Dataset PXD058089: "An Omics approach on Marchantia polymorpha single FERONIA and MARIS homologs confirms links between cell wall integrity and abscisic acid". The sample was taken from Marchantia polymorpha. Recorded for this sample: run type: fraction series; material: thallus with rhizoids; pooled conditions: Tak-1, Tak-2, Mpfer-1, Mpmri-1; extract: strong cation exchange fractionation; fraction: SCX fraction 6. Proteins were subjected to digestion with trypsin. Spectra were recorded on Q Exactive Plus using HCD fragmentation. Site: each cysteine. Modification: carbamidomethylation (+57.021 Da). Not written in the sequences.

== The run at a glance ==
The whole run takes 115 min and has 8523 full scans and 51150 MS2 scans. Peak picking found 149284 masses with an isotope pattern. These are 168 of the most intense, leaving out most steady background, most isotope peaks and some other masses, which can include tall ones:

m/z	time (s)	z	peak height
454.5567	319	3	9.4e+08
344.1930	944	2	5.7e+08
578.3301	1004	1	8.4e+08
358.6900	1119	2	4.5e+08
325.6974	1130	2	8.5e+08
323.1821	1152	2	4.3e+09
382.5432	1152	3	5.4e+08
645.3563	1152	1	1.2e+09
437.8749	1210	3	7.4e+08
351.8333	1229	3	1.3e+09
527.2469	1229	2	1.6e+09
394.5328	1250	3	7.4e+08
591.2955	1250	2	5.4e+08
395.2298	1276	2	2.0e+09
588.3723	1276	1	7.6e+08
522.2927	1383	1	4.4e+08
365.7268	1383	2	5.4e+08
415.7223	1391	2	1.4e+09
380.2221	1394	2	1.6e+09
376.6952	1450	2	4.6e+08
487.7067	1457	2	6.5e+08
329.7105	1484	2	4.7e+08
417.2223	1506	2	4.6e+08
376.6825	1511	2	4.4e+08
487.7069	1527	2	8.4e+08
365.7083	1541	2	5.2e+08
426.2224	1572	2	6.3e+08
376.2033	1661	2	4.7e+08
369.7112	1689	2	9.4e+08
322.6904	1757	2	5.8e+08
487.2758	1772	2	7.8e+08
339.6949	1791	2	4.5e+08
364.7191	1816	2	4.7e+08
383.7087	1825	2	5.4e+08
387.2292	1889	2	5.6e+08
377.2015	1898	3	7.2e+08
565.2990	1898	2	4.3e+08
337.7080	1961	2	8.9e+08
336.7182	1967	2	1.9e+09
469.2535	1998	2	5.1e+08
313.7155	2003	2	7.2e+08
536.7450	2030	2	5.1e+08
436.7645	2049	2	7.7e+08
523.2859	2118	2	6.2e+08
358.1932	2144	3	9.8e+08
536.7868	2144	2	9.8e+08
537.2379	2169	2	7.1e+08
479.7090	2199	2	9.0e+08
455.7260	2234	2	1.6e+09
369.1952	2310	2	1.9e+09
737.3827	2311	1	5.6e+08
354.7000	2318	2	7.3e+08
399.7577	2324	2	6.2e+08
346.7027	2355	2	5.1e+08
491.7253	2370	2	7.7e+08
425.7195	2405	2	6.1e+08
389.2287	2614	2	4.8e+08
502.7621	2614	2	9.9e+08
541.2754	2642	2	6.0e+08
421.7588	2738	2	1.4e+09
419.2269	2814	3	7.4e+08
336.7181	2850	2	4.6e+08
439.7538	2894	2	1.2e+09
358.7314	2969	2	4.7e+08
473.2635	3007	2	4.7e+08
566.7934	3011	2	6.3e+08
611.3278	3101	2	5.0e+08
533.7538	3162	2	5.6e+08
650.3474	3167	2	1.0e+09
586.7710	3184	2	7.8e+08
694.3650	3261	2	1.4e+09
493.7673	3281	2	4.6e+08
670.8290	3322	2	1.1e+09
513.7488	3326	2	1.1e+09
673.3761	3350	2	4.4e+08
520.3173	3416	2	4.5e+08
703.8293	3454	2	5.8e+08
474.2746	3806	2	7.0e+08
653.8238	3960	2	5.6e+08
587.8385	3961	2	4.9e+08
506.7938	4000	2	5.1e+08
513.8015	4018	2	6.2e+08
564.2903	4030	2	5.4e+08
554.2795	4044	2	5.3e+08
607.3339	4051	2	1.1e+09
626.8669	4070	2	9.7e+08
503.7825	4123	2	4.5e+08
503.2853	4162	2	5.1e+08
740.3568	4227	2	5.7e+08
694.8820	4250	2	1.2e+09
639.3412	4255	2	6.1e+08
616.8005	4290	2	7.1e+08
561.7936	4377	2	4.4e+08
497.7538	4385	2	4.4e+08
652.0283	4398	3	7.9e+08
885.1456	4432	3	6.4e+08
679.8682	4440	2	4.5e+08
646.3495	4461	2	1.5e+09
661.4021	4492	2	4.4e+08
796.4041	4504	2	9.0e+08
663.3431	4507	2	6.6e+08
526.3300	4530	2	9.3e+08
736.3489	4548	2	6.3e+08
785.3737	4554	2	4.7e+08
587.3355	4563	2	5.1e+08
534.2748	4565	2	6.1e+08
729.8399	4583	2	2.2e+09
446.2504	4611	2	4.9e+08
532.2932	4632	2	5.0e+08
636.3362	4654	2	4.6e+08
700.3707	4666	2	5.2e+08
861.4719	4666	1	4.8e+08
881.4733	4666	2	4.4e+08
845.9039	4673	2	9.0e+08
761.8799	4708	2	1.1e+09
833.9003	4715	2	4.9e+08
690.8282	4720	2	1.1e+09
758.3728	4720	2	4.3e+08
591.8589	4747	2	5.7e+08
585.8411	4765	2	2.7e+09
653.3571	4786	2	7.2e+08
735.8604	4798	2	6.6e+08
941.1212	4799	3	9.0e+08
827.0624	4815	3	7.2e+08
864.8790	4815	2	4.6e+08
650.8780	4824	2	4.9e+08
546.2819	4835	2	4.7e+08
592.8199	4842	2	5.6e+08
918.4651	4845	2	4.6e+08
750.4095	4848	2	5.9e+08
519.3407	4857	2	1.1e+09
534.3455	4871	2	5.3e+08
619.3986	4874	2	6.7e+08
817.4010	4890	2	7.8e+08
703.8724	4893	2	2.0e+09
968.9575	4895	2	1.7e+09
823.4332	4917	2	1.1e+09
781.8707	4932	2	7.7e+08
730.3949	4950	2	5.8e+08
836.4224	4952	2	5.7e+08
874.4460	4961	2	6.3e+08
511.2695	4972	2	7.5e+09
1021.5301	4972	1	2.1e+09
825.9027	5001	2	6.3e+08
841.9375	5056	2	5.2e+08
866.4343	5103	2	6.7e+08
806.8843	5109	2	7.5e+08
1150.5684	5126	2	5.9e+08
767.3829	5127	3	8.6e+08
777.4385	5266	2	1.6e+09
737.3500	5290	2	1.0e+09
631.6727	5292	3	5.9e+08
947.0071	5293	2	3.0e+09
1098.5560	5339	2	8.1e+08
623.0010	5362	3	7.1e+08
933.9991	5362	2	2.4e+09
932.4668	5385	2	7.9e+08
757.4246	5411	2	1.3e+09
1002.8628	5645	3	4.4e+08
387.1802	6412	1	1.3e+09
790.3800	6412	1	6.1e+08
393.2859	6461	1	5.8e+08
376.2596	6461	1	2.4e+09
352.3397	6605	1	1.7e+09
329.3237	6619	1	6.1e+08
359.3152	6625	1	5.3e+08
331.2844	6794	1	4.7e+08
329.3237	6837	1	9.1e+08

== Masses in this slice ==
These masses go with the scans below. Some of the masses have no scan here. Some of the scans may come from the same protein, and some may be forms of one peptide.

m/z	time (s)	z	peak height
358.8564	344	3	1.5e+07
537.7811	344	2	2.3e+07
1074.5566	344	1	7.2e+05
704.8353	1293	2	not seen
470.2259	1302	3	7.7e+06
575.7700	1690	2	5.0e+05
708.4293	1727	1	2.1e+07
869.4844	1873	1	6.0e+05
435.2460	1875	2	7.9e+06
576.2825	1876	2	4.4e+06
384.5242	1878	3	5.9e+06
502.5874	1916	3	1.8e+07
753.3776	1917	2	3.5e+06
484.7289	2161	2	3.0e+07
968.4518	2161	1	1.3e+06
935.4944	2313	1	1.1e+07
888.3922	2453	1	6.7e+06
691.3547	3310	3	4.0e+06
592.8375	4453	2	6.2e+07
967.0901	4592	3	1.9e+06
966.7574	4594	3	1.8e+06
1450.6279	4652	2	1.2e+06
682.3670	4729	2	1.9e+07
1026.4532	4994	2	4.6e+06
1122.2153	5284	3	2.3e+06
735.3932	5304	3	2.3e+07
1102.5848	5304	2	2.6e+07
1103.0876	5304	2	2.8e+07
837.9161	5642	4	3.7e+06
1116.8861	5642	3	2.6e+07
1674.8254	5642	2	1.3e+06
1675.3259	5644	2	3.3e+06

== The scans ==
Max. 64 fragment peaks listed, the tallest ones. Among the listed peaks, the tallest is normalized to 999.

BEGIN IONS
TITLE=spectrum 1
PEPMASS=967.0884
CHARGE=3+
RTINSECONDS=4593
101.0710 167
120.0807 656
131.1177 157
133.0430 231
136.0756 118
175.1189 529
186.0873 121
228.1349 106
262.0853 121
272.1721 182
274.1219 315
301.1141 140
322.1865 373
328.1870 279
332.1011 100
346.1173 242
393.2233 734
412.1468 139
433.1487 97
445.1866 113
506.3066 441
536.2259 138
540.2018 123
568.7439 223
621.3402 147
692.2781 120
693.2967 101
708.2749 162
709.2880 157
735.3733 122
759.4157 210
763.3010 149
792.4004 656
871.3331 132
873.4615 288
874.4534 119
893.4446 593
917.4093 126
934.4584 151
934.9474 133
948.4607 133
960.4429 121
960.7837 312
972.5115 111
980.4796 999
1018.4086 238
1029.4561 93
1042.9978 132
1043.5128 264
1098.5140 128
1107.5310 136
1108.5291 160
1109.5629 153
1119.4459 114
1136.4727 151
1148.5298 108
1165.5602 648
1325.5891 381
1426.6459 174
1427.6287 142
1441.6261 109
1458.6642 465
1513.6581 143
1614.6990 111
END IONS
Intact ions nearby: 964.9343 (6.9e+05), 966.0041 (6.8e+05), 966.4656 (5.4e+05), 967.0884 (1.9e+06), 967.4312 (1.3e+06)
Fragment assignments:
- y1 +R, 175.12
- y2 +F, 322.19
- y3 +A, 393.22
- y4 +I, 506.31
- y5 +D, 621.34
- y6 +N, 735.37
- y7 +G, 792.40
- y8 +T, 893.44
- y9 +S, 980.48
- y10 +Q, 1108.53
- y11 +G, 1165.56
- y12 +C, 1325.59
- y13 +T, 1426.65
- y14 +S, 1513.66
- y15 +T, 1614.70
- b2 +LC, 274.12
- b4 +GN, 445.19
- b6 +TY, 709.29
- b11, 1136.47
- y11-NH3, 1148.53
- b6-NH3, 692.28
- b7-NH3, 763.30
- b11-NH3, 1119.45
- int. AN, 186.09
- int. TC, 262.09
- int. CGN, 332.10
- int. CGQ, 346.12
- int. CGNT, 433.15
- imm Q, 101.07
- imm F, 120.08
- imm C(cam), 133.04
- imm Y, 136.08
Possible sequences:
1. LCGNTYANGNAFTSTCGQSTGNDIAFR selected as M+2, probability 0.70
2. LCGNTYAN[+0.9840]GNAFTSTCGQSTGNDIAFR selected as M+1, probability 0.20
3. LCGNTYANGN[+0.9840]AFTSTCGQSTGNDIAFR selected as M+1, probability 0.05
Deamidation and a 13C precursor both add about 1 Da.

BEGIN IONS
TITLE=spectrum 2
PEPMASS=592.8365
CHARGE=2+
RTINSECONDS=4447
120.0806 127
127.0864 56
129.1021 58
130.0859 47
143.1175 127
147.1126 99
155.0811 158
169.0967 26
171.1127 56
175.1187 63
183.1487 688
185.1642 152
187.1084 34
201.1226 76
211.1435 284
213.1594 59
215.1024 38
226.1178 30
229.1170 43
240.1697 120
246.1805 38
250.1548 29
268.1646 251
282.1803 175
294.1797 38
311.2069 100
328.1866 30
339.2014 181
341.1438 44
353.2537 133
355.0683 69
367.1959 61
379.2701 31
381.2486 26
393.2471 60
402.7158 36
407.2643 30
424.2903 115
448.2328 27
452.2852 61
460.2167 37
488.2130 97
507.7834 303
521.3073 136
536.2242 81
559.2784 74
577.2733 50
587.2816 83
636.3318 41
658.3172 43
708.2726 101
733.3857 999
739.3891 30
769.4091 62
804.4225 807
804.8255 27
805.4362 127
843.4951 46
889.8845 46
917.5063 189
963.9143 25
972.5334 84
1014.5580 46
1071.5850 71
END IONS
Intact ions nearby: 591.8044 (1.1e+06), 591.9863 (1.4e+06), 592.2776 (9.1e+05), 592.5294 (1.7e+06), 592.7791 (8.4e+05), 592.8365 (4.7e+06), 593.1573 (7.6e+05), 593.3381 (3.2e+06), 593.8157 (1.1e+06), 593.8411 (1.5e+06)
Fragment assignments:
- y1 +K, 147.11
- y2 +V, 246.18
- y3 +F, 393.25
- y5 +GA, 521.31
- y6 +D, 636.33
- y7 +P, 733.39
- y7++, 367.20
- y8 +A, 804.42
- y8++, 402.72
- y9 +I, 917.51
- y10 +P, 1014.56
- y10++, 507.78
- y11 +G, 1071.59
- b2 +LG, 171.11
- b3 +P, 268.16
- b4 +I, 381.25
- b5 +A, 452.29
- y1-H2O, 129.10
- y1-NH3, 130.09
- b3-H2O, 250.15
- a2, 143.12
- a3, 240.17
- a4, 353.25
- a5, 424.29
- int. GP-CO, 127.09
- int. GP, 155.08
- int. AP, 169.10
- int. PI-CO, 183.15
- int. PI, 211.14
- int. PIA, 282.18
- int. GPIA, 339.20
- int. APDG, 341.14
- int. PDGAF, 488.21
- int. PDGAFV, 587.28
- imm F, 120.08
Possible sequences:
1. LGPIAPDGAFVK, probability 0.99

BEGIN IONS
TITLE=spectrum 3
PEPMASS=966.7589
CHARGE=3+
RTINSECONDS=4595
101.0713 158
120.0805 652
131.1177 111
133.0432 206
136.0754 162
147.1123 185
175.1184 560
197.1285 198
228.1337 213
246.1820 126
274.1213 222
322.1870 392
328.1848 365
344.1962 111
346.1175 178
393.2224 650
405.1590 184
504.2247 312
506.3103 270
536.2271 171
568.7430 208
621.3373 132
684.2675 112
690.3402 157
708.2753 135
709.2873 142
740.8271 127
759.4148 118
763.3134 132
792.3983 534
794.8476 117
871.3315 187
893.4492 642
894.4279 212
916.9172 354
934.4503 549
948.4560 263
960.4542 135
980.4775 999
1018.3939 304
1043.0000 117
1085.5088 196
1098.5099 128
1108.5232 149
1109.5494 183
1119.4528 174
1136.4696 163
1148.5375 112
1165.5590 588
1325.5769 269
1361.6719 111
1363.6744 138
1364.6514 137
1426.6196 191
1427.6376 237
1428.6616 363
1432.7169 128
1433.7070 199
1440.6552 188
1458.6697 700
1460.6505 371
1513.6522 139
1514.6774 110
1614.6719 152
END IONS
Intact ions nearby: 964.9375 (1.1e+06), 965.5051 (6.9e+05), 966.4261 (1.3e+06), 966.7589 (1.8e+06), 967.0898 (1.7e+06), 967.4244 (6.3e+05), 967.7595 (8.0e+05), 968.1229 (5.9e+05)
Fragment assignments:
- y1 +R, 175.12
- y2 +F, 322.19
- y3 +A, 393.22
- y4 +I, 506.31
- y5 +D, 621.34
- y7 +GN, 792.40
- y8 +T, 893.45
- y9 +S, 980.48
- y10 +Q, 1108.52
- y11 +G, 1165.56
- y12 +C, 1325.58
- y13 +T, 1426.62
- y14 +S, 1513.65
- y17++ +AFT, 916.92
- b2 +LC, 274.12
- b6, 709.29
- b11, 1136.47
- y11-NH3, 1148.54
- b7-NH3, 763.31
- b11-NH3, 1119.45
- int. CGQ, 346.12
- imm Q, 101.07
- imm F, 120.08
- imm C(cam), 133.04
- imm Y, 136.08
Possible sequences:
1. LCGNTYANGNAFTSTCGQSTGNDIAFR selected as M+1, probability 0.99

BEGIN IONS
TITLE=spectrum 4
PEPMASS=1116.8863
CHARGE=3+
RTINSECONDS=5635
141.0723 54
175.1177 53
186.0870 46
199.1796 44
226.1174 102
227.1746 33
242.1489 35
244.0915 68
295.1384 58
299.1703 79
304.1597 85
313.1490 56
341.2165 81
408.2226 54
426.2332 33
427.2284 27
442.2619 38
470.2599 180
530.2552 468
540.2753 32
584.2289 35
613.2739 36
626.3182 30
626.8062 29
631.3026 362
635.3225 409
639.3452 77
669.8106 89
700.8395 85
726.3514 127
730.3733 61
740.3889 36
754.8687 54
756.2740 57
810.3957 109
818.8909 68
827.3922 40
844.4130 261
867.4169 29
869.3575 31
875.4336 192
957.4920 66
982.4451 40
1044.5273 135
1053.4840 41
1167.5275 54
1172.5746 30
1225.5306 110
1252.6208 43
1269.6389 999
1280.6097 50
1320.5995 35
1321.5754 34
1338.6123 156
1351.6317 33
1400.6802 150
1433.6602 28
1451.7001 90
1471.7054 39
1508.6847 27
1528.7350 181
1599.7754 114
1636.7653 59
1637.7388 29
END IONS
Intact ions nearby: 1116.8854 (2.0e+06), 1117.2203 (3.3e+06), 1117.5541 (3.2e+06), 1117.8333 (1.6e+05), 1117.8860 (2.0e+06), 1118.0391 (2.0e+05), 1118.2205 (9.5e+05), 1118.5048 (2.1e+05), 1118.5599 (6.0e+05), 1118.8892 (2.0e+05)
Fragment assignments:
- y1 +R, 175.12
- y2 +E, 304.16
- y4 +PE, 530.26
- y5 +T, 631.30
- y6 +V, 730.37
- y7 +N, 844.41
- y8 +I, 957.49
- y9 +S, 1044.53
- y10 +Q, 1172.57
- y11 +P, 1269.64
- y11++, 635.32
- y12 +M, 1400.68
- y12++, 700.84
- y13 +A, 1471.71
- y14 +G, 1528.74
- y15 +A, 1599.78
- b2 +LI, 227.17
- b3 +N, 341.22
- b4 +E, 470.26
- b8, 810.40
- b9 +G, 867.42
- b11 +GE, 1053.48
- b13 +GD, 1225.53
- b14 +L, 1338.61
- b15 +L, 1451.70
- b17 +GQ, 1636.77
- y7-NH3, 827.39
- y11-NH3, 1252.62
- y11-H2O++, 626.32
- y11-NH3++, 626.81
- b14-H2O, 1320.60
- b14-NH3, 1321.58
- a2, 199.18
- a4, 442.26
- int. GQ, 186.09
- int. PQ, 226.12
- int. QL, 242.15
- int. NE, 244.09
- int. PQS-H2O, 295.14
- int. LGQ, 299.17
- int. PQS, 313.15
- int. PQSI, 426.23
- int. PQSIN, 540.28
- int. PQSINV, 639.35
Possible sequences:
1. LINEPGGEGGEGDLLGQLAGAMPQSINVTPEER, probability 0.99

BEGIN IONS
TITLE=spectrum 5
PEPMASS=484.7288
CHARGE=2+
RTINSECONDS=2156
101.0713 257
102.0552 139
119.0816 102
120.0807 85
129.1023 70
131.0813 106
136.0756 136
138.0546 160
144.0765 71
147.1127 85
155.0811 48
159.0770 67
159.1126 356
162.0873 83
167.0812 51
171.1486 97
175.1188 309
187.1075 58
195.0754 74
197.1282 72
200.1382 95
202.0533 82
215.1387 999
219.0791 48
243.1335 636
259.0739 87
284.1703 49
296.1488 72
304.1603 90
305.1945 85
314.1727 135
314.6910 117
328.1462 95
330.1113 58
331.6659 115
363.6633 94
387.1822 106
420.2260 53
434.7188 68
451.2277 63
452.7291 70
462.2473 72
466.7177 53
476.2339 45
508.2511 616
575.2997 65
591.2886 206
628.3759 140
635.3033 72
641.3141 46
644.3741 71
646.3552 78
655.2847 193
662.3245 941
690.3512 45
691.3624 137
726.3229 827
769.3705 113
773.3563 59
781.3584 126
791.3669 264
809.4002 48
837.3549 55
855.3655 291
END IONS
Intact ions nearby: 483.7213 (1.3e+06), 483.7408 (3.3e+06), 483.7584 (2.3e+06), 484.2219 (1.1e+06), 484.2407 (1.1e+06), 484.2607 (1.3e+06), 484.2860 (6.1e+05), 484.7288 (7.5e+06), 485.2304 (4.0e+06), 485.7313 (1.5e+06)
Fragment assignments:
- y1 +R, 175.12
- y2 +E, 304.16
- y3 +F, 451.23
- y4 +G, 508.25
- y5 +M[+15.9949], 655.28
- y5++, 328.15
- y6 +A, 726.32
- y6++, 363.66
- y7 +E, 855.37
- b2 +LE, 243.13
- b3 +A, 314.17
- y5-CH4SO, 591.29
- y5-CH4SO++, 296.15
- y6-CH4SO, 662.32
- y6-CH4SO++, 331.67
- y7-CH4SO, 791.37
- y7-H2O, 837.35
- a2, 215.14
- precursor-CH4SO++, 452.73
- int. AM[+15.9949], 219.08
- imm E, 102.06
- imm F, 120.08
Possible sequences:
1. LEAM[+15.9949]GFER, probability 0.99

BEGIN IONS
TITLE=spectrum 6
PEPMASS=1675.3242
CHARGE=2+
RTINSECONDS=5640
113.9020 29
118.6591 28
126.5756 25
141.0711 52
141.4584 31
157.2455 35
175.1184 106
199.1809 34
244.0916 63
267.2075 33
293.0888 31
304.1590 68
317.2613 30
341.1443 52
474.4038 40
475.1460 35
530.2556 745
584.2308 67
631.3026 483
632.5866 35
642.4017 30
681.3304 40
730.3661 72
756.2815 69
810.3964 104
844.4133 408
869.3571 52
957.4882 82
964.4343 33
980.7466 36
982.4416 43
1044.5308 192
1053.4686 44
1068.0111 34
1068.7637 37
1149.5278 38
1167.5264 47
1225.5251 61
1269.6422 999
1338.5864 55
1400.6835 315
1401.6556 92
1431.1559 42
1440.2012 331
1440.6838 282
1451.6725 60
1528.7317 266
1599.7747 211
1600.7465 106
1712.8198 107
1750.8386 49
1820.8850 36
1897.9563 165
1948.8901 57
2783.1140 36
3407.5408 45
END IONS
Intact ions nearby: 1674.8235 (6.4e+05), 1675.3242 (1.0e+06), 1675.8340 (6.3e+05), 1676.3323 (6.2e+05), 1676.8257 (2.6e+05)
Fragment assignments:
- y1 +R, 175.12
- y2 +E, 304.16
- y4 +PE, 530.26
- y5 +T, 631.30
- y6 +V, 730.37
- y7 +N, 844.41
- y8 +I, 957.49
- y9 +S, 1044.53
- y11 +PQ, 1269.64
- y12 +M, 1400.68
- y14 +GA, 1528.73
- y15 +A, 1599.77
- y18 +GQL, 1897.96
- y29++, 1440.20
- b8, 810.40
- b11 +GGE, 1053.47
- b13 +GD, 1225.53
- b15 +LL, 1451.67
- b19, 1820.89
- a2, 199.18
- int. NE, 244.09
- int. NEP, 341.14
Possible sequences:
1. LINEPGGEGGEGDLLGQLAGAMPQSINVTPEER selected as M+1, probability 0.99

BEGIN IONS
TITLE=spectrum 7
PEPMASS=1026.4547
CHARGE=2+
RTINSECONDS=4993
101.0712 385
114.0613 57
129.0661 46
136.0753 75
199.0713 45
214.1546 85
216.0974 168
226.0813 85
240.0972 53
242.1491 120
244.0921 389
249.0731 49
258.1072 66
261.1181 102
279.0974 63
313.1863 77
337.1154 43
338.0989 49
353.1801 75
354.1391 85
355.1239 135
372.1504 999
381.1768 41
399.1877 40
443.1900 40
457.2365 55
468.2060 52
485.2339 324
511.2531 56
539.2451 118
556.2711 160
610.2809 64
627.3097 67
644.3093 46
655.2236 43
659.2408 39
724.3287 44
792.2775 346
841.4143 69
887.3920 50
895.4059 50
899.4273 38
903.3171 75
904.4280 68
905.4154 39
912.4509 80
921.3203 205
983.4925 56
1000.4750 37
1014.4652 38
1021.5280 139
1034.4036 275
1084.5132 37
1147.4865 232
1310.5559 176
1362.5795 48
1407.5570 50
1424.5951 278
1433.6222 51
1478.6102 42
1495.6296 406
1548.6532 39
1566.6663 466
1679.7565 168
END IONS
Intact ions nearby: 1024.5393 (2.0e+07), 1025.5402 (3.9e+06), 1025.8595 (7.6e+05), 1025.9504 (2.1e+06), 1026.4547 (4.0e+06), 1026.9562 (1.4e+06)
Fragment assignments:
- y2 +DD, 249.07
- y6, 655.22
- y7 +H, 792.28
- y8 +E, 921.32
- y9 +L, 1034.40
- y10 +L, 1147.49
- y11 +Y, 1310.56
- y12 +N, 1424.60
- y13 +A, 1495.63
- y14 +A, 1566.67
- y15 +L, 1679.76
- b2 +NE, 244.09
- b3 +Q, 372.15
- b4 +L, 485.23
- b5 +A, 556.27
- b6 +A, 627.31
- y8-H2O, 903.32
- y12-NH3, 1407.56
- y13-NH3, 1478.61
- y14-H2O, 1548.65
- y16-H2O++, 895.41
- b2-H2O, 226.08
- b3-H2O, 354.14
- b3-NH3, 355.12
- b4-NH3, 468.21
- b5-NH3, 539.25
- b6-NH3, 610.28
- b7-NH3, 724.33
- b8-NH3, 887.39
- b9-NH3, 1000.48
- a2, 216.10
- a4, 457.24
- int. AG, 129.07
- int. QL-CO, 214.15
- int. EQ-H2O, 240.10
- int. QL, 242.15
- int. EQ, 258.11
- int. DY, 279.10
- int. QLA, 313.19
- imm Q, 101.07
- imm Y, 136.08
Possible sequences:
1. NEQLAANYLLEHAGDYDD selected as M+1, probability 0.99

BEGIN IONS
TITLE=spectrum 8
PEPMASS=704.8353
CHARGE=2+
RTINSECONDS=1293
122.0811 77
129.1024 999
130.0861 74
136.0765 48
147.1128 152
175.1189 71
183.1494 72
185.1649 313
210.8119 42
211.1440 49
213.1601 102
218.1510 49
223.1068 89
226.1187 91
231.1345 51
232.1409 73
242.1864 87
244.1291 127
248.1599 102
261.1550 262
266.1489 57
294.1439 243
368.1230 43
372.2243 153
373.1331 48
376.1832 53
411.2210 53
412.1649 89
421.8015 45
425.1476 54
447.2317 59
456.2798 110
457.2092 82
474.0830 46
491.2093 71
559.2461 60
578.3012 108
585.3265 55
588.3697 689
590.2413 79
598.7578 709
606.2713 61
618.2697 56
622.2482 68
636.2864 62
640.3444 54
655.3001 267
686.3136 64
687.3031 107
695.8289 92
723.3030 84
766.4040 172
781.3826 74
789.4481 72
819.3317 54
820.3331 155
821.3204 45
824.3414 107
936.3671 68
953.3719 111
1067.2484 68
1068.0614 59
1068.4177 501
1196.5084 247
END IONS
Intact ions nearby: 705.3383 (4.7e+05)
Fragment assignments:
- y1 +K, 147.11
- y2 +N, 261.16
- y3 +D, 376.18
- y4 +D, 491.21
- y5 +M, 622.25
- y6 +T, 723.30
- y7 +T, 824.34
- y9 +DE, 1068.42
- y10 +K, 1196.51
- y10++, 598.76
- y11++ +L, 655.30
- b2 +VL, 213.16
- b4 +KD, 456.28
- b5 +E, 585.33
- y1-H2O, 129.10
- y1-NH3, 130.09
- y2-NH3, 244.13
- y8-NH3, 936.37
- y10-NH3++, 590.24
- a2, 185.16
- precursor-H2O++, 695.83
- int. LK, 242.19
Possible sequences:
1. VLKDETTMDDNK, probability 0.99

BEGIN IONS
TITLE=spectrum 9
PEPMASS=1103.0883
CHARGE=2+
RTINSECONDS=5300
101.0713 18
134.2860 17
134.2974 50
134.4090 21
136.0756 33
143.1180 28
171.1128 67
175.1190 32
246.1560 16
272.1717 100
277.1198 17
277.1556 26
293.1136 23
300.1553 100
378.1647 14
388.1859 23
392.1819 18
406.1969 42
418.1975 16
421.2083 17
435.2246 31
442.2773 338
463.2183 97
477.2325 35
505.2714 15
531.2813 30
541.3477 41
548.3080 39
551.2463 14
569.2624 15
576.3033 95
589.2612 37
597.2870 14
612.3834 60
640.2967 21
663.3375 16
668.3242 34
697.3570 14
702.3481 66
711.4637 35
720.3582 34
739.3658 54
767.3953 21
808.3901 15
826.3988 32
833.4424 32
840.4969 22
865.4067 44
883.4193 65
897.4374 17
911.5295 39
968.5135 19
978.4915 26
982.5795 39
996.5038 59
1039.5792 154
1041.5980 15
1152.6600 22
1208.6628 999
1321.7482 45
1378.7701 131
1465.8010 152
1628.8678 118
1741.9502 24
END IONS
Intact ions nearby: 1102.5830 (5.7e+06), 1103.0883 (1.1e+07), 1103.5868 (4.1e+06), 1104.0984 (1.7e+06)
Fragment assignments:
- y1 +R, 175.12
- y2 +A, 246.16
- y4 +PV, 442.28
- y5 +V, 541.35
- y6 +A, 612.38
- y8 +EV, 840.50
- y9 +A, 911.53
- y12 +PEA, 1208.66
- y13 +I, 1321.75
- y14 +G, 1378.77
- y15 +S, 1465.80
- y16 +Y, 1628.87
- y17 +L, 1741.95
- b2 +AV, 171.11
- b3 +E, 300.16
- b4 +Y, 463.22
- b5 +L, 576.30
- b6 +Y, 739.37
- b7 +S, 826.40
- b8 +G, 883.42
- b9 +I, 996.50
- b7-H2O, 808.39
- b8-H2O, 865.41
- b9-H2O, 978.49
- a2, 143.12
- a4, 435.22
- a5, 548.31
- a9, 968.51
- int. YL, 277.16
- int. EY, 293.11
- int. EYL-H2O, 388.19
- int. VEY, 392.18
- int. EYL, 406.20
- int. LYSG, 421.21
- int. EYLY, 569.26
- int. PEAAEV, 597.29
- imm Y, 136.08
Possible sequences:
1. AVEYLYSGIPEAAEVAVPVAR selected as M+1, probability 0.99

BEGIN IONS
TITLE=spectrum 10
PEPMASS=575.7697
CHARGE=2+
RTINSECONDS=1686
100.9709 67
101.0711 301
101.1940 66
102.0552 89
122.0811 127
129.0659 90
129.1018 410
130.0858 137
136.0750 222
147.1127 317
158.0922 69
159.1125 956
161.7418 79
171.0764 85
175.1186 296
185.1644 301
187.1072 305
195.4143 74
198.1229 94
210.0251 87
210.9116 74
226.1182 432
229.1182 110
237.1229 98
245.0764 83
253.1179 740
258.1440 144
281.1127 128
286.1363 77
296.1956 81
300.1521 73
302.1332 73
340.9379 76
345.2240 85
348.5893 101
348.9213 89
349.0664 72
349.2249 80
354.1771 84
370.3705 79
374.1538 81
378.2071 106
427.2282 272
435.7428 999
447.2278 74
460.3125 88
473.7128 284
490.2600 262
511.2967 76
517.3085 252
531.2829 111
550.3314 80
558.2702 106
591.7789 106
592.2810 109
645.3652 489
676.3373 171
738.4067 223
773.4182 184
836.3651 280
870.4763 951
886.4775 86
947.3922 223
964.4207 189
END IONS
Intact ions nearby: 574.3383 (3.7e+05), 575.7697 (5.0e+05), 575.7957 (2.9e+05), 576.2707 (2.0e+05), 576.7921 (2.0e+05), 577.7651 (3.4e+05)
Fragment assignments:
- y1 +K, 147.11
- y5, 490.26
- y6 +W, 676.34
- y7 +C, 836.37
- y8 +Q, 964.42
- b2 +SV, 187.11
- y1-H2O, 129.10
- y1-NH3, 130.09
- y2-NH3, 258.14
- y5-NH3++, 237.12
- y8-NH3, 947.39
- y8-H2O++, 473.71
- a2, 159.11
- imm Q, 101.07
Possible sequences:
1. SVQCWGSAQK, probability 0.95

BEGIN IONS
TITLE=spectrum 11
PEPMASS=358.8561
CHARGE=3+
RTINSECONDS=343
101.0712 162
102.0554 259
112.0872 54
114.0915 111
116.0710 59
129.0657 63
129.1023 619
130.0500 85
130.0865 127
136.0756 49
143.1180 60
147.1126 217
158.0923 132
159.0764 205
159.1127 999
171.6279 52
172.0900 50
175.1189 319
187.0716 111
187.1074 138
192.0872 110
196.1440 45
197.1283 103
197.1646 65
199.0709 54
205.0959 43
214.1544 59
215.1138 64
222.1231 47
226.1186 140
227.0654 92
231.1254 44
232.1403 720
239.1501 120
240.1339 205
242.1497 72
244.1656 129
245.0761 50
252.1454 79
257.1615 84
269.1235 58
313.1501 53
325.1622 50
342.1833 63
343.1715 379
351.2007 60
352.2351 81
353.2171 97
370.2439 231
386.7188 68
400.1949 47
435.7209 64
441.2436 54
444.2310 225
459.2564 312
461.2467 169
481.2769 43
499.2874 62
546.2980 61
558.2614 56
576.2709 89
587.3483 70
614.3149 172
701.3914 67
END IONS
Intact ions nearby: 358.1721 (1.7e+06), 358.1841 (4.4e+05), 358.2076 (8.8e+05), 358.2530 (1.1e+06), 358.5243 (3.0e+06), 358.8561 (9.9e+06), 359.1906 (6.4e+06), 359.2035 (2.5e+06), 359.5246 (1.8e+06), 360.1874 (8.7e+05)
Fragment assignments:
- y1 +R, 175.12
- y2 +G, 232.14
- y4 +TQ, 461.25
- y4++, 231.13
- y5 +D, 576.27
- b2 +KQ, 257.16
- b3 +I, 370.24
- b4 +E, 499.29
- b5 +D, 614.31
- y1-NH3, 158.09
- y2-NH3, 215.11
- y3-NH3, 343.17
- y3-NH3++, 172.09
- y4-H2O++, 222.12
- y5-H2O, 558.26
- b2-H2O, 239.15
- b2-NH3, 240.13
- b3-H2O, 352.24
- b3-NH3, 353.22
- b4-H2O, 481.28
- imm Q, 101.07
- imm E, 102.06
- imm R-NH3, 112.09
Possible sequences:
1. KQIEDTQGR, probability 0.99

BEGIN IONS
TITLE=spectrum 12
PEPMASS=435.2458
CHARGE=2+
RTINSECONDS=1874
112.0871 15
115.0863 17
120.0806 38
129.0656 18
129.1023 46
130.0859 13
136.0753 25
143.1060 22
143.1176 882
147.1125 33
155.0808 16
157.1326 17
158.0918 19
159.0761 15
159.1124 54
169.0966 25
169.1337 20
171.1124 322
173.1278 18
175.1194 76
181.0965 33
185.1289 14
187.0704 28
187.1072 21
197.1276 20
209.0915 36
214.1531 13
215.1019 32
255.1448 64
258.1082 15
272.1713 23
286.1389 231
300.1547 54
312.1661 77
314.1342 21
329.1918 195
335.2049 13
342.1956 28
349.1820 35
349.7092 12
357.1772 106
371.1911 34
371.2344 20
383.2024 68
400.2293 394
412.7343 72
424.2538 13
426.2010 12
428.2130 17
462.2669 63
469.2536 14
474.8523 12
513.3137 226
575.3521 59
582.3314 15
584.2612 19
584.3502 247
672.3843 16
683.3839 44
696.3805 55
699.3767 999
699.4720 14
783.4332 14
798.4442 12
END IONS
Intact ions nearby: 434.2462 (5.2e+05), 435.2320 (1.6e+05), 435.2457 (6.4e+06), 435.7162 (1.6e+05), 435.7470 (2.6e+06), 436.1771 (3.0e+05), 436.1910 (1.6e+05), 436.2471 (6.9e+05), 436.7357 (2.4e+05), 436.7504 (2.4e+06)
Fragment assignments:
- y1 +R, 175.12
- y2 +P, 272.17
- y3 +G, 329.19
- y4 +A, 400.23
- y5 +I, 513.31
- y6 +A, 584.35
- y7 +D, 699.38
- y8 +V, 798.44
- b2 +AV, 171.11
- b3 +D, 286.14
- b4 +A, 357.18
- y1-NH3, 158.09
- y2-NH3, 255.14
- y3-NH3, 312.17
- y4-NH3, 383.20
- a2, 143.12
- int. AG, 129.07
- int. GP, 155.08
- int. AI-CO, 157.13
- int. DA-CO, 159.08
- int. AI, 185.13
- int. DA, 187.07
- int. VD-CO, 187.11
- int. VD, 215.10
- int. DAI, 300.15
- int. DAIA, 371.19
- imm R-NH3, 112.09
Possible sequences:
1. AVDAIAGPR, probability 0.99

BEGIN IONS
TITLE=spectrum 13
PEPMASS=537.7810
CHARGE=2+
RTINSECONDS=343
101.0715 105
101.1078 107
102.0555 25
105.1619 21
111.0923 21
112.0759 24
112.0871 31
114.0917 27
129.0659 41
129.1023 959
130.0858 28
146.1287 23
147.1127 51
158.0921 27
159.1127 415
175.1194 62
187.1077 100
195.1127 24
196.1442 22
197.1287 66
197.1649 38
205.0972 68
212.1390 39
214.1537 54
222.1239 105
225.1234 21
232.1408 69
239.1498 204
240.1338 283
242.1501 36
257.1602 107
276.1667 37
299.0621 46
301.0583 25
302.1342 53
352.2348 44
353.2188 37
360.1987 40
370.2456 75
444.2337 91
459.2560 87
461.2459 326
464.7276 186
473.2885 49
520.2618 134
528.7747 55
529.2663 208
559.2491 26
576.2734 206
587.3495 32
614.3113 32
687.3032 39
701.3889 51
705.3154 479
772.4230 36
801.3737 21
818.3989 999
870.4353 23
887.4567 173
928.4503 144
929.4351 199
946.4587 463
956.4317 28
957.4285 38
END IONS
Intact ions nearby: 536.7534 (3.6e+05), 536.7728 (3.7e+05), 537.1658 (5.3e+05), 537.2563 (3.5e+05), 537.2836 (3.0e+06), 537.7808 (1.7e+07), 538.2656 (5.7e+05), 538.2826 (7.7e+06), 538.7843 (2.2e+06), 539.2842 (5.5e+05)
Same neutral mass as scan 11, at another charge and at about the same time. Shared peaks include scan 11's b2, b3, b5, y1, y2, y4 and y5.
Fragment assignments:
- y1 +R, 175.12
- y2 +G, 232.14
- y3 +Q, 360.20
- y4 +T, 461.25
- y5 +D, 576.27
- y6 +E, 705.32
- y7 +I, 818.40
- y8 +Q, 946.46
- b2 +KQ, 257.16
- b3 +I, 370.25
- b5 +ED, 614.31
- y1-NH3, 158.09
- y4-H2O++, 222.12
- y5-NH3, 559.25
- y6-H2O, 687.30
- y7-NH3, 801.37
- y8-H2O, 928.45
- y8-NH3, 929.44
- y8-H2O++, 464.73
- b2-H2O, 239.15
- b2-NH3, 240.13
- b3-H2O, 352.23
- b3-NH3, 353.22
- a1, 101.11
- precursor-H2O++, 528.77
- precursor-NH3++, 529.27
- int. QI-CO, 214.15
- int. QI, 242.15
- imm Q, 101.07
- imm E, 102.06
- imm R-NH3, 112.09
Possible sequences:
1. KQIEDTQGR, probability 0.99

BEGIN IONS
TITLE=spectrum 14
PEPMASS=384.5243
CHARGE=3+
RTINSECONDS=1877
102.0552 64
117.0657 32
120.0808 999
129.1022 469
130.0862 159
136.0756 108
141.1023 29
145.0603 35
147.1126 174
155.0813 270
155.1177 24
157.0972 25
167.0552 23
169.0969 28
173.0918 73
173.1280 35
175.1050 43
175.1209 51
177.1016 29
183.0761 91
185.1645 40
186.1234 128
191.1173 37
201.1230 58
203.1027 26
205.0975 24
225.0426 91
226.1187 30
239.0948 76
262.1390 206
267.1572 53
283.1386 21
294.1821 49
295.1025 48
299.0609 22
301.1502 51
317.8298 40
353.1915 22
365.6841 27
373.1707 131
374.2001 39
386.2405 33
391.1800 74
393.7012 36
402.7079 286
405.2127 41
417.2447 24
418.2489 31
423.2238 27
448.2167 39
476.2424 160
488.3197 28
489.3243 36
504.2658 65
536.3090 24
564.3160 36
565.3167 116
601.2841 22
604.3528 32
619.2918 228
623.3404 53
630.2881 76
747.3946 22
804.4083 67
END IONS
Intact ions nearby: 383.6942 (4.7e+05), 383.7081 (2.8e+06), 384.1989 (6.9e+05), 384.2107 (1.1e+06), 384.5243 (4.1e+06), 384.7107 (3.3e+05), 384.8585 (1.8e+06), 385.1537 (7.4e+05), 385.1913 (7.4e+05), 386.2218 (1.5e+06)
Fragment assignments:
- y1 +K, 147.11
- y2 +D, 262.14
- y3 +E, 391.18
- y4 +I, 504.27
- y5 +D, 619.29
- y6 +K, 747.39
- y6++, 374.20
- y7 +G, 804.41
- y7++, 402.71
- y8++ +F, 476.24
- y8+++, 317.83
- y1-H2O, 129.10
- y1-NH3, 130.09
- y3-H2O, 373.17
- y5-H2O, 601.28
- y6-NH3++, 365.68
- y7-H2O++, 393.70
- b2-H2O, 183.08
- b6-H2O, 630.29
- a1, 102.06
- a2, 173.09
- int. FG-CO, 177.10
- int. GK, 186.12
- int. FG, 205.10
- int. GKD, 301.15
- int. FGKD, 448.22
- imm F, 120.08
Possible sequences:
1. EAFGKDIEDK, probability 0.99

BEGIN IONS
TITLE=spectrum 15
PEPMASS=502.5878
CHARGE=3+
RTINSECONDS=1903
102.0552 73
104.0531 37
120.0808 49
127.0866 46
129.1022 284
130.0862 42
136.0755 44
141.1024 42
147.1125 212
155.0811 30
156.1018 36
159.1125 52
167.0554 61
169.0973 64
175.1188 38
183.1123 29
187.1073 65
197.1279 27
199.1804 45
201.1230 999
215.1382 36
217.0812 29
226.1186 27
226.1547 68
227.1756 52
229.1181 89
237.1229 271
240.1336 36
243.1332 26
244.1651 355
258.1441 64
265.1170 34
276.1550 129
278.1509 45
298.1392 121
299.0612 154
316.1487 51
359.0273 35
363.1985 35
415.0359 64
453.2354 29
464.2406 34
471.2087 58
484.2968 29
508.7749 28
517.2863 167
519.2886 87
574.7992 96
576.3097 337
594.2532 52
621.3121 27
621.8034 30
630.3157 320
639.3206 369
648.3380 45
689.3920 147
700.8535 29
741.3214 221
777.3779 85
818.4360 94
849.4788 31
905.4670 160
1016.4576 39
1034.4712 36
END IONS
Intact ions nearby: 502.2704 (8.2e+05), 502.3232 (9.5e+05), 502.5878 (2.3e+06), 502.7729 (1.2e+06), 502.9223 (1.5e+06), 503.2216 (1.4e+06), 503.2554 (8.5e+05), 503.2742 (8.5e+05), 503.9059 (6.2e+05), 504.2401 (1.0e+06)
Fragment assignments:
- y1 +K, 147.11
- y2 +P, 244.17
- y4 +FQ, 519.29
- y5 +E, 648.34
- y6 +E, 777.38
- y7 +K, 905.47
- y7++, 453.24
- y8++ +K, 517.29
- y9++ +D, 574.80
- y10++ +E, 639.32
- y11+++ +I, 464.24
- b2 +DI, 229.12
- y1-H2O, 129.10
- y1-NH3, 130.09
- y2-H2O, 226.15
- y8-NH3++, 508.77
- a2, 201.12
- int. IE-CO, 215.14
- int. QP, 226.12
- int. KE-H2O, 240.13
- int. IE, 243.13
- int. KE, 258.14
- imm E, 102.06
- imm F, 120.08
Possible sequences:
1. DIEDKKEEFQPK, probability 0.99

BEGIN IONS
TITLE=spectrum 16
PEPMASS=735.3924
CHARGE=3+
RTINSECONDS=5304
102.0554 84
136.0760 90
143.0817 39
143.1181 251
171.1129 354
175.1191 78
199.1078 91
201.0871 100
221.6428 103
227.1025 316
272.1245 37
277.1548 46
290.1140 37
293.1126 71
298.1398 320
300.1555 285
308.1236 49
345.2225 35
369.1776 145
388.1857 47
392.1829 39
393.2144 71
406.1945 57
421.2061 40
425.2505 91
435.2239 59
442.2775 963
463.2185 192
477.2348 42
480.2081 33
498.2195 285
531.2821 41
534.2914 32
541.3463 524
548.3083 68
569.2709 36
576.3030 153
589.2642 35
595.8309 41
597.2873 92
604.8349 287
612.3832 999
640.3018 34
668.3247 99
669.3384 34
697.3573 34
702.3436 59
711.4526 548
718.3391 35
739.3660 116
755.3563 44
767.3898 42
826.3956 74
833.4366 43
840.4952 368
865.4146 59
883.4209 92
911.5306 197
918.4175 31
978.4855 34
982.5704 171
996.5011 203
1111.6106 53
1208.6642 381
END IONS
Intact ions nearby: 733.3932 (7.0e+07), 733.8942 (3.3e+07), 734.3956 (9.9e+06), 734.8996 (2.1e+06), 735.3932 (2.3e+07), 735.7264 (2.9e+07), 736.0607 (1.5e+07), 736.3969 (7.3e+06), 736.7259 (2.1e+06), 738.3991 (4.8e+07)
Fragment assignments:
- y1 +R, 175.12
- y3 +VA, 345.22
- y4 +P, 442.28
- y4++, 221.64
- y5 +V, 541.35
- y6 +A, 612.38
- y7 +V, 711.45
- y8 +E, 840.50
- y9 +A, 911.53
- y10 +A, 982.57
- y11 +E, 1111.61
- y12 +P, 1208.66
- y12++, 604.83
- b2 +AV, 171.11
- b3 +E, 300.16
- b4 +Y, 463.22
- b5 +L, 576.30
- b6 +Y, 739.37
- b7 +S, 826.40
- b8 +G, 883.42
- b9 +I, 996.50
- y4-NH3, 425.25
- y12-H2O++, 595.83
- b8-H2O, 865.41
- b9-H2O, 978.49
- a2, 143.12
- a4, 435.22
- a5, 548.31
- int. AA, 143.08
- int. PE-CO, 199.11
- int. EA, 201.09
- int. PE, 227.10
- int. EAA, 272.12
- int. YL, 277.15
- int. YSG-H2O, 290.11
- int. EY, 293.11
- int. PEA, 298.14
- int. YSG, 308.12
- int. PEAA, 369.18
- int. EYL-H2O, 388.19
- int. VEY, 392.18
- int. EYL, 406.19
- int. LYSG, 421.21
- int. PEAAE, 498.22
- int. PEAAEV, 597.29
- imm E, 102.06
- imm Y, 136.08
Possible sequences:
1. AVEYLYSGIPEAAEVAVPVAR, probability 0.99

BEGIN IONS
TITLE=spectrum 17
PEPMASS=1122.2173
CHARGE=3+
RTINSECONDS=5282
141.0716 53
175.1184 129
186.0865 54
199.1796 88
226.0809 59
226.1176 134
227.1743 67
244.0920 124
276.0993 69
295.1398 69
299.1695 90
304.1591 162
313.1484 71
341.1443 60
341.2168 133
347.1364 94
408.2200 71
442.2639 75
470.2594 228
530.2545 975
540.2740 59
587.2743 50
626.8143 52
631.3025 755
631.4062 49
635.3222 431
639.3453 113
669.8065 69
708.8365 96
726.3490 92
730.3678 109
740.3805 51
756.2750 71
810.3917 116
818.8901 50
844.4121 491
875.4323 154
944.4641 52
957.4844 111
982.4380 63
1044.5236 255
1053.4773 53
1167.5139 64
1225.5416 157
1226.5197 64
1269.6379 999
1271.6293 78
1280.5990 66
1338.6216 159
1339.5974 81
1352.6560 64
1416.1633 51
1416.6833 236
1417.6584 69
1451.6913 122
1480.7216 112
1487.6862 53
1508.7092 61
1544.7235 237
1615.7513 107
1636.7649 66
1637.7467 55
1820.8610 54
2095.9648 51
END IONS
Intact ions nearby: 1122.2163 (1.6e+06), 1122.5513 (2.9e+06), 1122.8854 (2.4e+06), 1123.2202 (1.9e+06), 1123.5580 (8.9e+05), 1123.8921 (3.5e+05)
Relative to scan 4, this peptide measures about 15.99 Da heavier. The peaks in common include scan 4's y4, y5, y6, y7, y8, y9, y11 and y11++. Moved by the same mass, divided by the ion's charge: scan 4's y12 to 1416.68, y12++ to 708.84, y13 to 1487.69, y14 to 1544.72, y15 to 1615.75.
Fragment assignments:
- y1 +R, 175.12
- y2 +E, 304.16
- y4 +PE, 530.25
- y5 +T, 631.30
- y6 +V, 730.37
- y7 +N, 844.41
- y8 +I, 957.48
- y9 +S, 1044.52
- y11 +PQ, 1269.64
- y11++, 635.32
- y12 +M[+15.9949], 1416.68
- y12++, 708.84
- y13 +A, 1487.69
- y14 +G, 1544.72
- y15 +A, 1615.75
- b2 +LI, 227.17
- b3 +N, 341.22
- b4 +E, 470.26
- b8, 810.39
- b11 +GGE, 1053.48
- b13 +GD, 1225.54
- b14 +L, 1338.62
- b15 +L, 1451.69
- b16 +G, 1508.71
- b17 +Q, 1636.76
- b19 +LA, 1820.86
- b22 +GAM[+15.9949], 2095.96
- y11-NH3++, 626.81
- a2, 199.18
- a4, 442.26
- a16, 1480.72
- int. GQ, 186.09
- int. NE-H2O, 226.08
- int. PQ, 226.12
- int. NE, 244.09
- int. GAM[+15.9949], 276.10
- int. PQS-H2O, 295.14
- int. LGQ, 299.17
- int. PQS, 313.15
- int. NEP, 341.14
- int. AGAM[+15.9949], 347.14
- int. PQSIN, 540.27
- int. PQSINV, 639.35
Possible sequences:
1. LINEPGGEGGEGDLLGQLAGAM[+15.9949]PQSINVTPEER, probability 0.99

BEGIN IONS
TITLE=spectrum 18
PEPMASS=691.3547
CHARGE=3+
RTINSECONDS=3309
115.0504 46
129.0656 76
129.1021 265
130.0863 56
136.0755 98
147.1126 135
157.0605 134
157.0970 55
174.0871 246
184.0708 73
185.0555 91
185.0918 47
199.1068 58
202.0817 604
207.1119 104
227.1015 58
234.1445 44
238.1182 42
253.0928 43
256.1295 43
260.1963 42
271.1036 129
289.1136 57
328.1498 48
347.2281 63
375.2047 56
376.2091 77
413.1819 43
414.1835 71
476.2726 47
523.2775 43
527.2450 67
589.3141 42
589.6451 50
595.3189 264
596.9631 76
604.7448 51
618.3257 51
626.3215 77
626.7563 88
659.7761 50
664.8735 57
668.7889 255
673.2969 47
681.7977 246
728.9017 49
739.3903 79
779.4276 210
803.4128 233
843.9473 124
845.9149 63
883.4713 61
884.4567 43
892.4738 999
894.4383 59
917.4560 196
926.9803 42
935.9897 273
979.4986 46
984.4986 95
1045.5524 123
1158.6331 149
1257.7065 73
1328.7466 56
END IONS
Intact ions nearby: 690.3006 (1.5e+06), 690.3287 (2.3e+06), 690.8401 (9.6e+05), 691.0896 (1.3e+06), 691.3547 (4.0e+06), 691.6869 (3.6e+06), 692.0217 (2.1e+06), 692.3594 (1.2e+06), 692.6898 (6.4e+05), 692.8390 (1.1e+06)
Fragment assignments:
- y1 +K, 147.11
- y2 +L, 260.20
- y3 +S, 347.23
- y4 +E, 476.27
- y7 +PTE, 803.41
- y8 +N, 917.46
- y9 +K, 1045.55
- y9++, 523.28
- y10 +L, 1158.63
- y11 +V, 1257.71
- y12 +A, 1328.75
- y12++, 664.87
- y13++ +Q, 728.90
- y14++ +T, 779.43
- y15++ +E, 843.95
- y16++ +P, 892.47
- y16+++, 595.32
- y17++ +S, 935.99
- y18++ +S, 979.50
- b2 +NS, 202.08
- b3 +S, 289.11
- y1-H2O, 129.10
- y1-NH3, 130.09
- y16-H2O++, 883.47
- y17-H2O++, 926.98
- b2-H2O, 184.07
- b2-NH3, 185.06
- b3-H2O, 271.10
- b12-H2O++, 626.32
- a2, 174.09
- int. SP-CO, 157.10
- int. SP, 185.09
- int. PT, 199.11
- int. PE, 227.10
- int. PET, 328.15
- int. PETQA, 527.25
Possible sequences:
1. NSSPETQAVLKNPTEESLK, probability 0.99

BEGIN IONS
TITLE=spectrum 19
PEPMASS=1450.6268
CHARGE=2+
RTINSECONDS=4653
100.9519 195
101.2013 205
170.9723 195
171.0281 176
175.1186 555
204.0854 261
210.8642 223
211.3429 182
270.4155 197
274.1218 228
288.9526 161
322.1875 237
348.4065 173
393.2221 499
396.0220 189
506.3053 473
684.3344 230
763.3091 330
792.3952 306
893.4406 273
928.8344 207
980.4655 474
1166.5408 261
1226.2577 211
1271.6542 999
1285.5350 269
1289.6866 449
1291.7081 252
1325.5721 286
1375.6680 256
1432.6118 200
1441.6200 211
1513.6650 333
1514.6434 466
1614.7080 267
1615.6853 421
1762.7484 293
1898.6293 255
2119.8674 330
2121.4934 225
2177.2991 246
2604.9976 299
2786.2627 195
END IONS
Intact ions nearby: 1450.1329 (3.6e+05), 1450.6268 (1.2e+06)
Fragment assignments:
- y1 +R, 175.12
- y2 +F, 322.19
- y3 +A, 393.22
- y4 +I, 506.31
- y7 +GND, 792.40
- y8 +T, 893.44
- y9 +S, 980.47
- y11 +GQ[+0.9840], 1166.54
- y14 +STC, 1514.64
- y15 +T, 1615.69
- y16 +F, 1762.75
- b2 +LC, 274.12
- b7-NH3, 763.31
Possible sequences:
1. LCGNTYANGNAFTSTCGQ[+0.9840]STGNDIAFR selected as M+2, probability 0.70
2. LCGNTYAN[+0.9840]GNAFTSTCGQSTGNDIAFR selected as M+2, probability 0.10

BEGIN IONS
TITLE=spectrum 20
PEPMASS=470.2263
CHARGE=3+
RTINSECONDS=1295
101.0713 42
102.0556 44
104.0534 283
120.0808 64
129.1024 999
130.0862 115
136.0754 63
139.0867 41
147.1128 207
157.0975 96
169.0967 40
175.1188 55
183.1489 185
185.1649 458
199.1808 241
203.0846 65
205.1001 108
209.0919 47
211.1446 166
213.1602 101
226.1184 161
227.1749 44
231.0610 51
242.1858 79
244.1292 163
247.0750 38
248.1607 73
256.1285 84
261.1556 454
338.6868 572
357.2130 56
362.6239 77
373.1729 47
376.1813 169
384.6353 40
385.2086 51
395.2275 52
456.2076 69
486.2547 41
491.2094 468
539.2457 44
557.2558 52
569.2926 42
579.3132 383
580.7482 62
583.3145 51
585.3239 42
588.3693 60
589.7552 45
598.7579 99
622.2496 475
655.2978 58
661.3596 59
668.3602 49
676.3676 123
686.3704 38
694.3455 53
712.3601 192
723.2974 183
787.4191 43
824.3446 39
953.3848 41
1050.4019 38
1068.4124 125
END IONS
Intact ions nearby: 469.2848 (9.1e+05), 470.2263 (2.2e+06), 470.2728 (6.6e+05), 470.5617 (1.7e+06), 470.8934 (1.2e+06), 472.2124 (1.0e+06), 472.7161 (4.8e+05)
The same neutral mass as scan 8, in a different charge state and at about the same time. The peaks in common include that scan's y3, y4, y5, y6, y7, y9, y10++ and y11++.
Fragment assignments:
- y1 +K, 147.11
- y2 +N, 261.16
- y3 +D, 376.18
- y4 +D, 491.21
- y5 +M, 622.25
- y6 +T, 723.30
- y7 +T, 824.34
- y8 +E, 953.38
- y9 +D, 1068.41
- y10++ +K, 598.76
- y11++ +L, 655.30
- b2 +VL, 213.16
- b5 +KDE, 585.32
- b6 +T, 686.37
- b7 +T, 787.42
- y1-H2O, 129.10
- y1-NH3, 130.09
- y2-NH3, 244.13
- y9-H2O, 1050.40
- y10-H2O++, 589.76
- b6-H2O, 668.36
- b7-H2O++, 385.21
- a2, 185.16
- int. DD, 231.06
- int. LK, 242.19
- int. MD, 247.08
- int. LKD, 357.21
- int. KDE, 373.17
- int. LKDE, 486.25
- imm E, 102.06
- imm M, 104.05
Possible sequences:
1. VLKDETTMDDNK, probability 0.99

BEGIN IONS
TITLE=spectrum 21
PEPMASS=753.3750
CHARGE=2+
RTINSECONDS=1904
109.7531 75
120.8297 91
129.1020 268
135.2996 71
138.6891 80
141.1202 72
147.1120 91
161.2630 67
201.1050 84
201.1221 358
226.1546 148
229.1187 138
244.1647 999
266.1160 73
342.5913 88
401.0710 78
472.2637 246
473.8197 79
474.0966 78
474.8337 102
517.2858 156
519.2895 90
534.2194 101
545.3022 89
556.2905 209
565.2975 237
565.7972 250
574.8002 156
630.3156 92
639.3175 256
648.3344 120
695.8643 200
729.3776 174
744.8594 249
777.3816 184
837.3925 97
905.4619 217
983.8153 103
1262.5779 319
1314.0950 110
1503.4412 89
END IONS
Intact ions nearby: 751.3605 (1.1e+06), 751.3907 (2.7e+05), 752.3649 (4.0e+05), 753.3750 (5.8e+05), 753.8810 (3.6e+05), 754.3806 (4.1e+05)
The same neutral mass as scan 15, at another charge and at about the same time. Recurring here: scan 15's y2, y4, y5, y6, y7, y8++, y9++ and y10++.
Fragment assignments:
- y1 +K, 147.11
- y2 +P, 244.16
- y4 +FQ, 519.29
- y5 +E, 648.33
- y6 +E, 777.38
- y7 +K, 905.46
- y8++ +K, 517.29
- y9++ +D, 574.80
- y10++ +E, 639.32
- y11++ +I, 695.86
- b2 +DI, 229.12
- b6, 729.38
- b10, 1262.58
- y1-H2O, 129.10
- y2-H2O, 226.15
- y5-H2O, 630.32
- y9-H2O++, 565.80
- a2, 201.12
- precursor-NH3++, 744.86
- int. EEFQ, 534.22
Possible sequences:
1. DIEDKKEEFQPK, probability 0.99

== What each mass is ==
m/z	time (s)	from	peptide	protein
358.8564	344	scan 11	KQIEDTQGR	Ubiquitin receptor RAD23 (A0A176WN26)
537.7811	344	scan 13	KQIEDTQGR	Ubiquitin receptor RAD23 (A0A176WN26)
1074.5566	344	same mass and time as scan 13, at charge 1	KQIEDTQGR	Ubiquitin receptor RAD23 (A0A176WN26)
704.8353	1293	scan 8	VLKDETTMDDNK	Ubiquitin receptor RAD23 (A0A176WN26)
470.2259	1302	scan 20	VLKDETTMDDNK	Ubiquitin receptor RAD23 (A0A176WN26)
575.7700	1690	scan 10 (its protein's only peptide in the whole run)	SVQCWGSAQK	sphingosine kinase (A0A176WQ78) (rests on one peptide)
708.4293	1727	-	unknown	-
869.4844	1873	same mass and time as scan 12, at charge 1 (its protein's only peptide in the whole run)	AVDAIAGPR	CHCH domain-containing protein (A0AAF6BIK3) (rests on one peptide)
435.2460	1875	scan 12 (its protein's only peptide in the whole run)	AVDAIAGPR	CHCH domain-containing protein (A0AAF6BIK3) (rests on one peptide)
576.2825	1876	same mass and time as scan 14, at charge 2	EAFGKDIEDK	Plasma membrane-associated cation-binding protein 1 (A0A176VJD4)
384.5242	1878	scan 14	EAFGKDIEDK	Plasma membrane-associated cation-binding protein 1 (A0A176VJD4)
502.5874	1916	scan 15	DIEDKKEEFQPK	Plasma membrane-associated cation-binding protein 1 (A0A176VJD4)
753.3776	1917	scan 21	DIEDKKEEFQPK	Plasma membrane-associated cation-binding protein 1 (A0A176VJD4)
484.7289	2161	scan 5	LEAM[+15.9949]GFER	Ubiquitin receptor RAD23 (A0A176WN26)
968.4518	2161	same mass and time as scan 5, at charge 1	LEAM[+15.9949]GFER	Ubiquitin receptor RAD23 (A0A176WN26)
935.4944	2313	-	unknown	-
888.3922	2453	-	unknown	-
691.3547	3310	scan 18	NSSPETQAVLKNPTEESLK	Plasma membrane-associated cation-binding protein 1 (A0A176VJD4)
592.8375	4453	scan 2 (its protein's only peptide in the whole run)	LGPIAPDGAFVK	Bet v I/Major latex protein domain-containing protein (A0A176VFH7) (rests on one peptide)
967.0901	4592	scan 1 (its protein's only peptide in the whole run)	LCGNTYANGNAFTSTCGQSTGNDIAFR selected as M+2 (uncertain)	Myb/SANT-like DNA-binding domain-containing protein (A0A176VR32) (rests on one peptide)
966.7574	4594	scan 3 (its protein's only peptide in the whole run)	LCGNTYANGNAFTSTCGQSTGNDIAFR selected as M+1	Myb/SANT-like DNA-binding domain-containing protein (A0A176VR32) (rests on one peptide)
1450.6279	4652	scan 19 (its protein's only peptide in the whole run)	LCGNTYANGNAFTSTCGQ[+0.9840]STGNDIAFR selected as M+2 (uncertain)	Myb/SANT-like DNA-binding domain-containing protein (A0A176VR32), if the peptide is right (rests on one peptide)
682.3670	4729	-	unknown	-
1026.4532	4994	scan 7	NEQLAANYLLEHAGDYDD selected as M+1	Ubiquitin receptor RAD23 (A0A176WN26)
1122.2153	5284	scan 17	LINEPGGEGGEGDLLGQLAGAM[+15.9949]PQSINVTPEER	Ubiquitin receptor RAD23 (A0A176WN26)
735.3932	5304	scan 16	AVEYLYSGIPEAAEVAVPVAR	Ubiquitin receptor RAD23 (A0A176WN26)
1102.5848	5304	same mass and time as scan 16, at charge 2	AVEYLYSGIPEAAEVAVPVAR	Ubiquitin receptor RAD23 (A0A176WN26)
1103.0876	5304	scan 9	AVEYLYSGIPEAAEVAVPVAR selected as M+1	Ubiquitin receptor RAD23 (A0A176WN26)
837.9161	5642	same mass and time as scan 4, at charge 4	LINEPGGEGGEGDLLGQLAGAMPQSINVTPEER	Ubiquitin receptor RAD23 (A0A176WN26)
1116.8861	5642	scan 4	LINEPGGEGGEGDLLGQLAGAMPQSINVTPEER	Ubiquitin receptor RAD23 (A0A176WN26)
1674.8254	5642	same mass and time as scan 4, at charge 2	LINEPGGEGGEGDLLGQLAGAMPQSINVTPEER	Ubiquitin receptor RAD23 (A0A176WN26)
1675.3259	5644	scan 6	LINEPGGEGGEGDLLGQLAGAMPQSINVTPEER selected as M+1	Ubiquitin receptor RAD23 (A0A176WN26)

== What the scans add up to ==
- Scans 4, 5, 6, 7, 8, 9, 11, 13, 16, 17 and 20: 6 peptides of Ubiquitin receptor RAD23 (AXG93_4689s1330, A0A176WN26). These scans cover residues 81-89, 105-116, 253-273, 380-412, 418-425 and 438-455 of its 455 residues.
- Scans 14, 15, 18 and 21: 3 peptides of Plasma membrane-associated cation-binding protein 1 (AXG93_4698s1220, A0A176VJD4). These scans cover residues 36-52 and 59-77 of its 267 residues.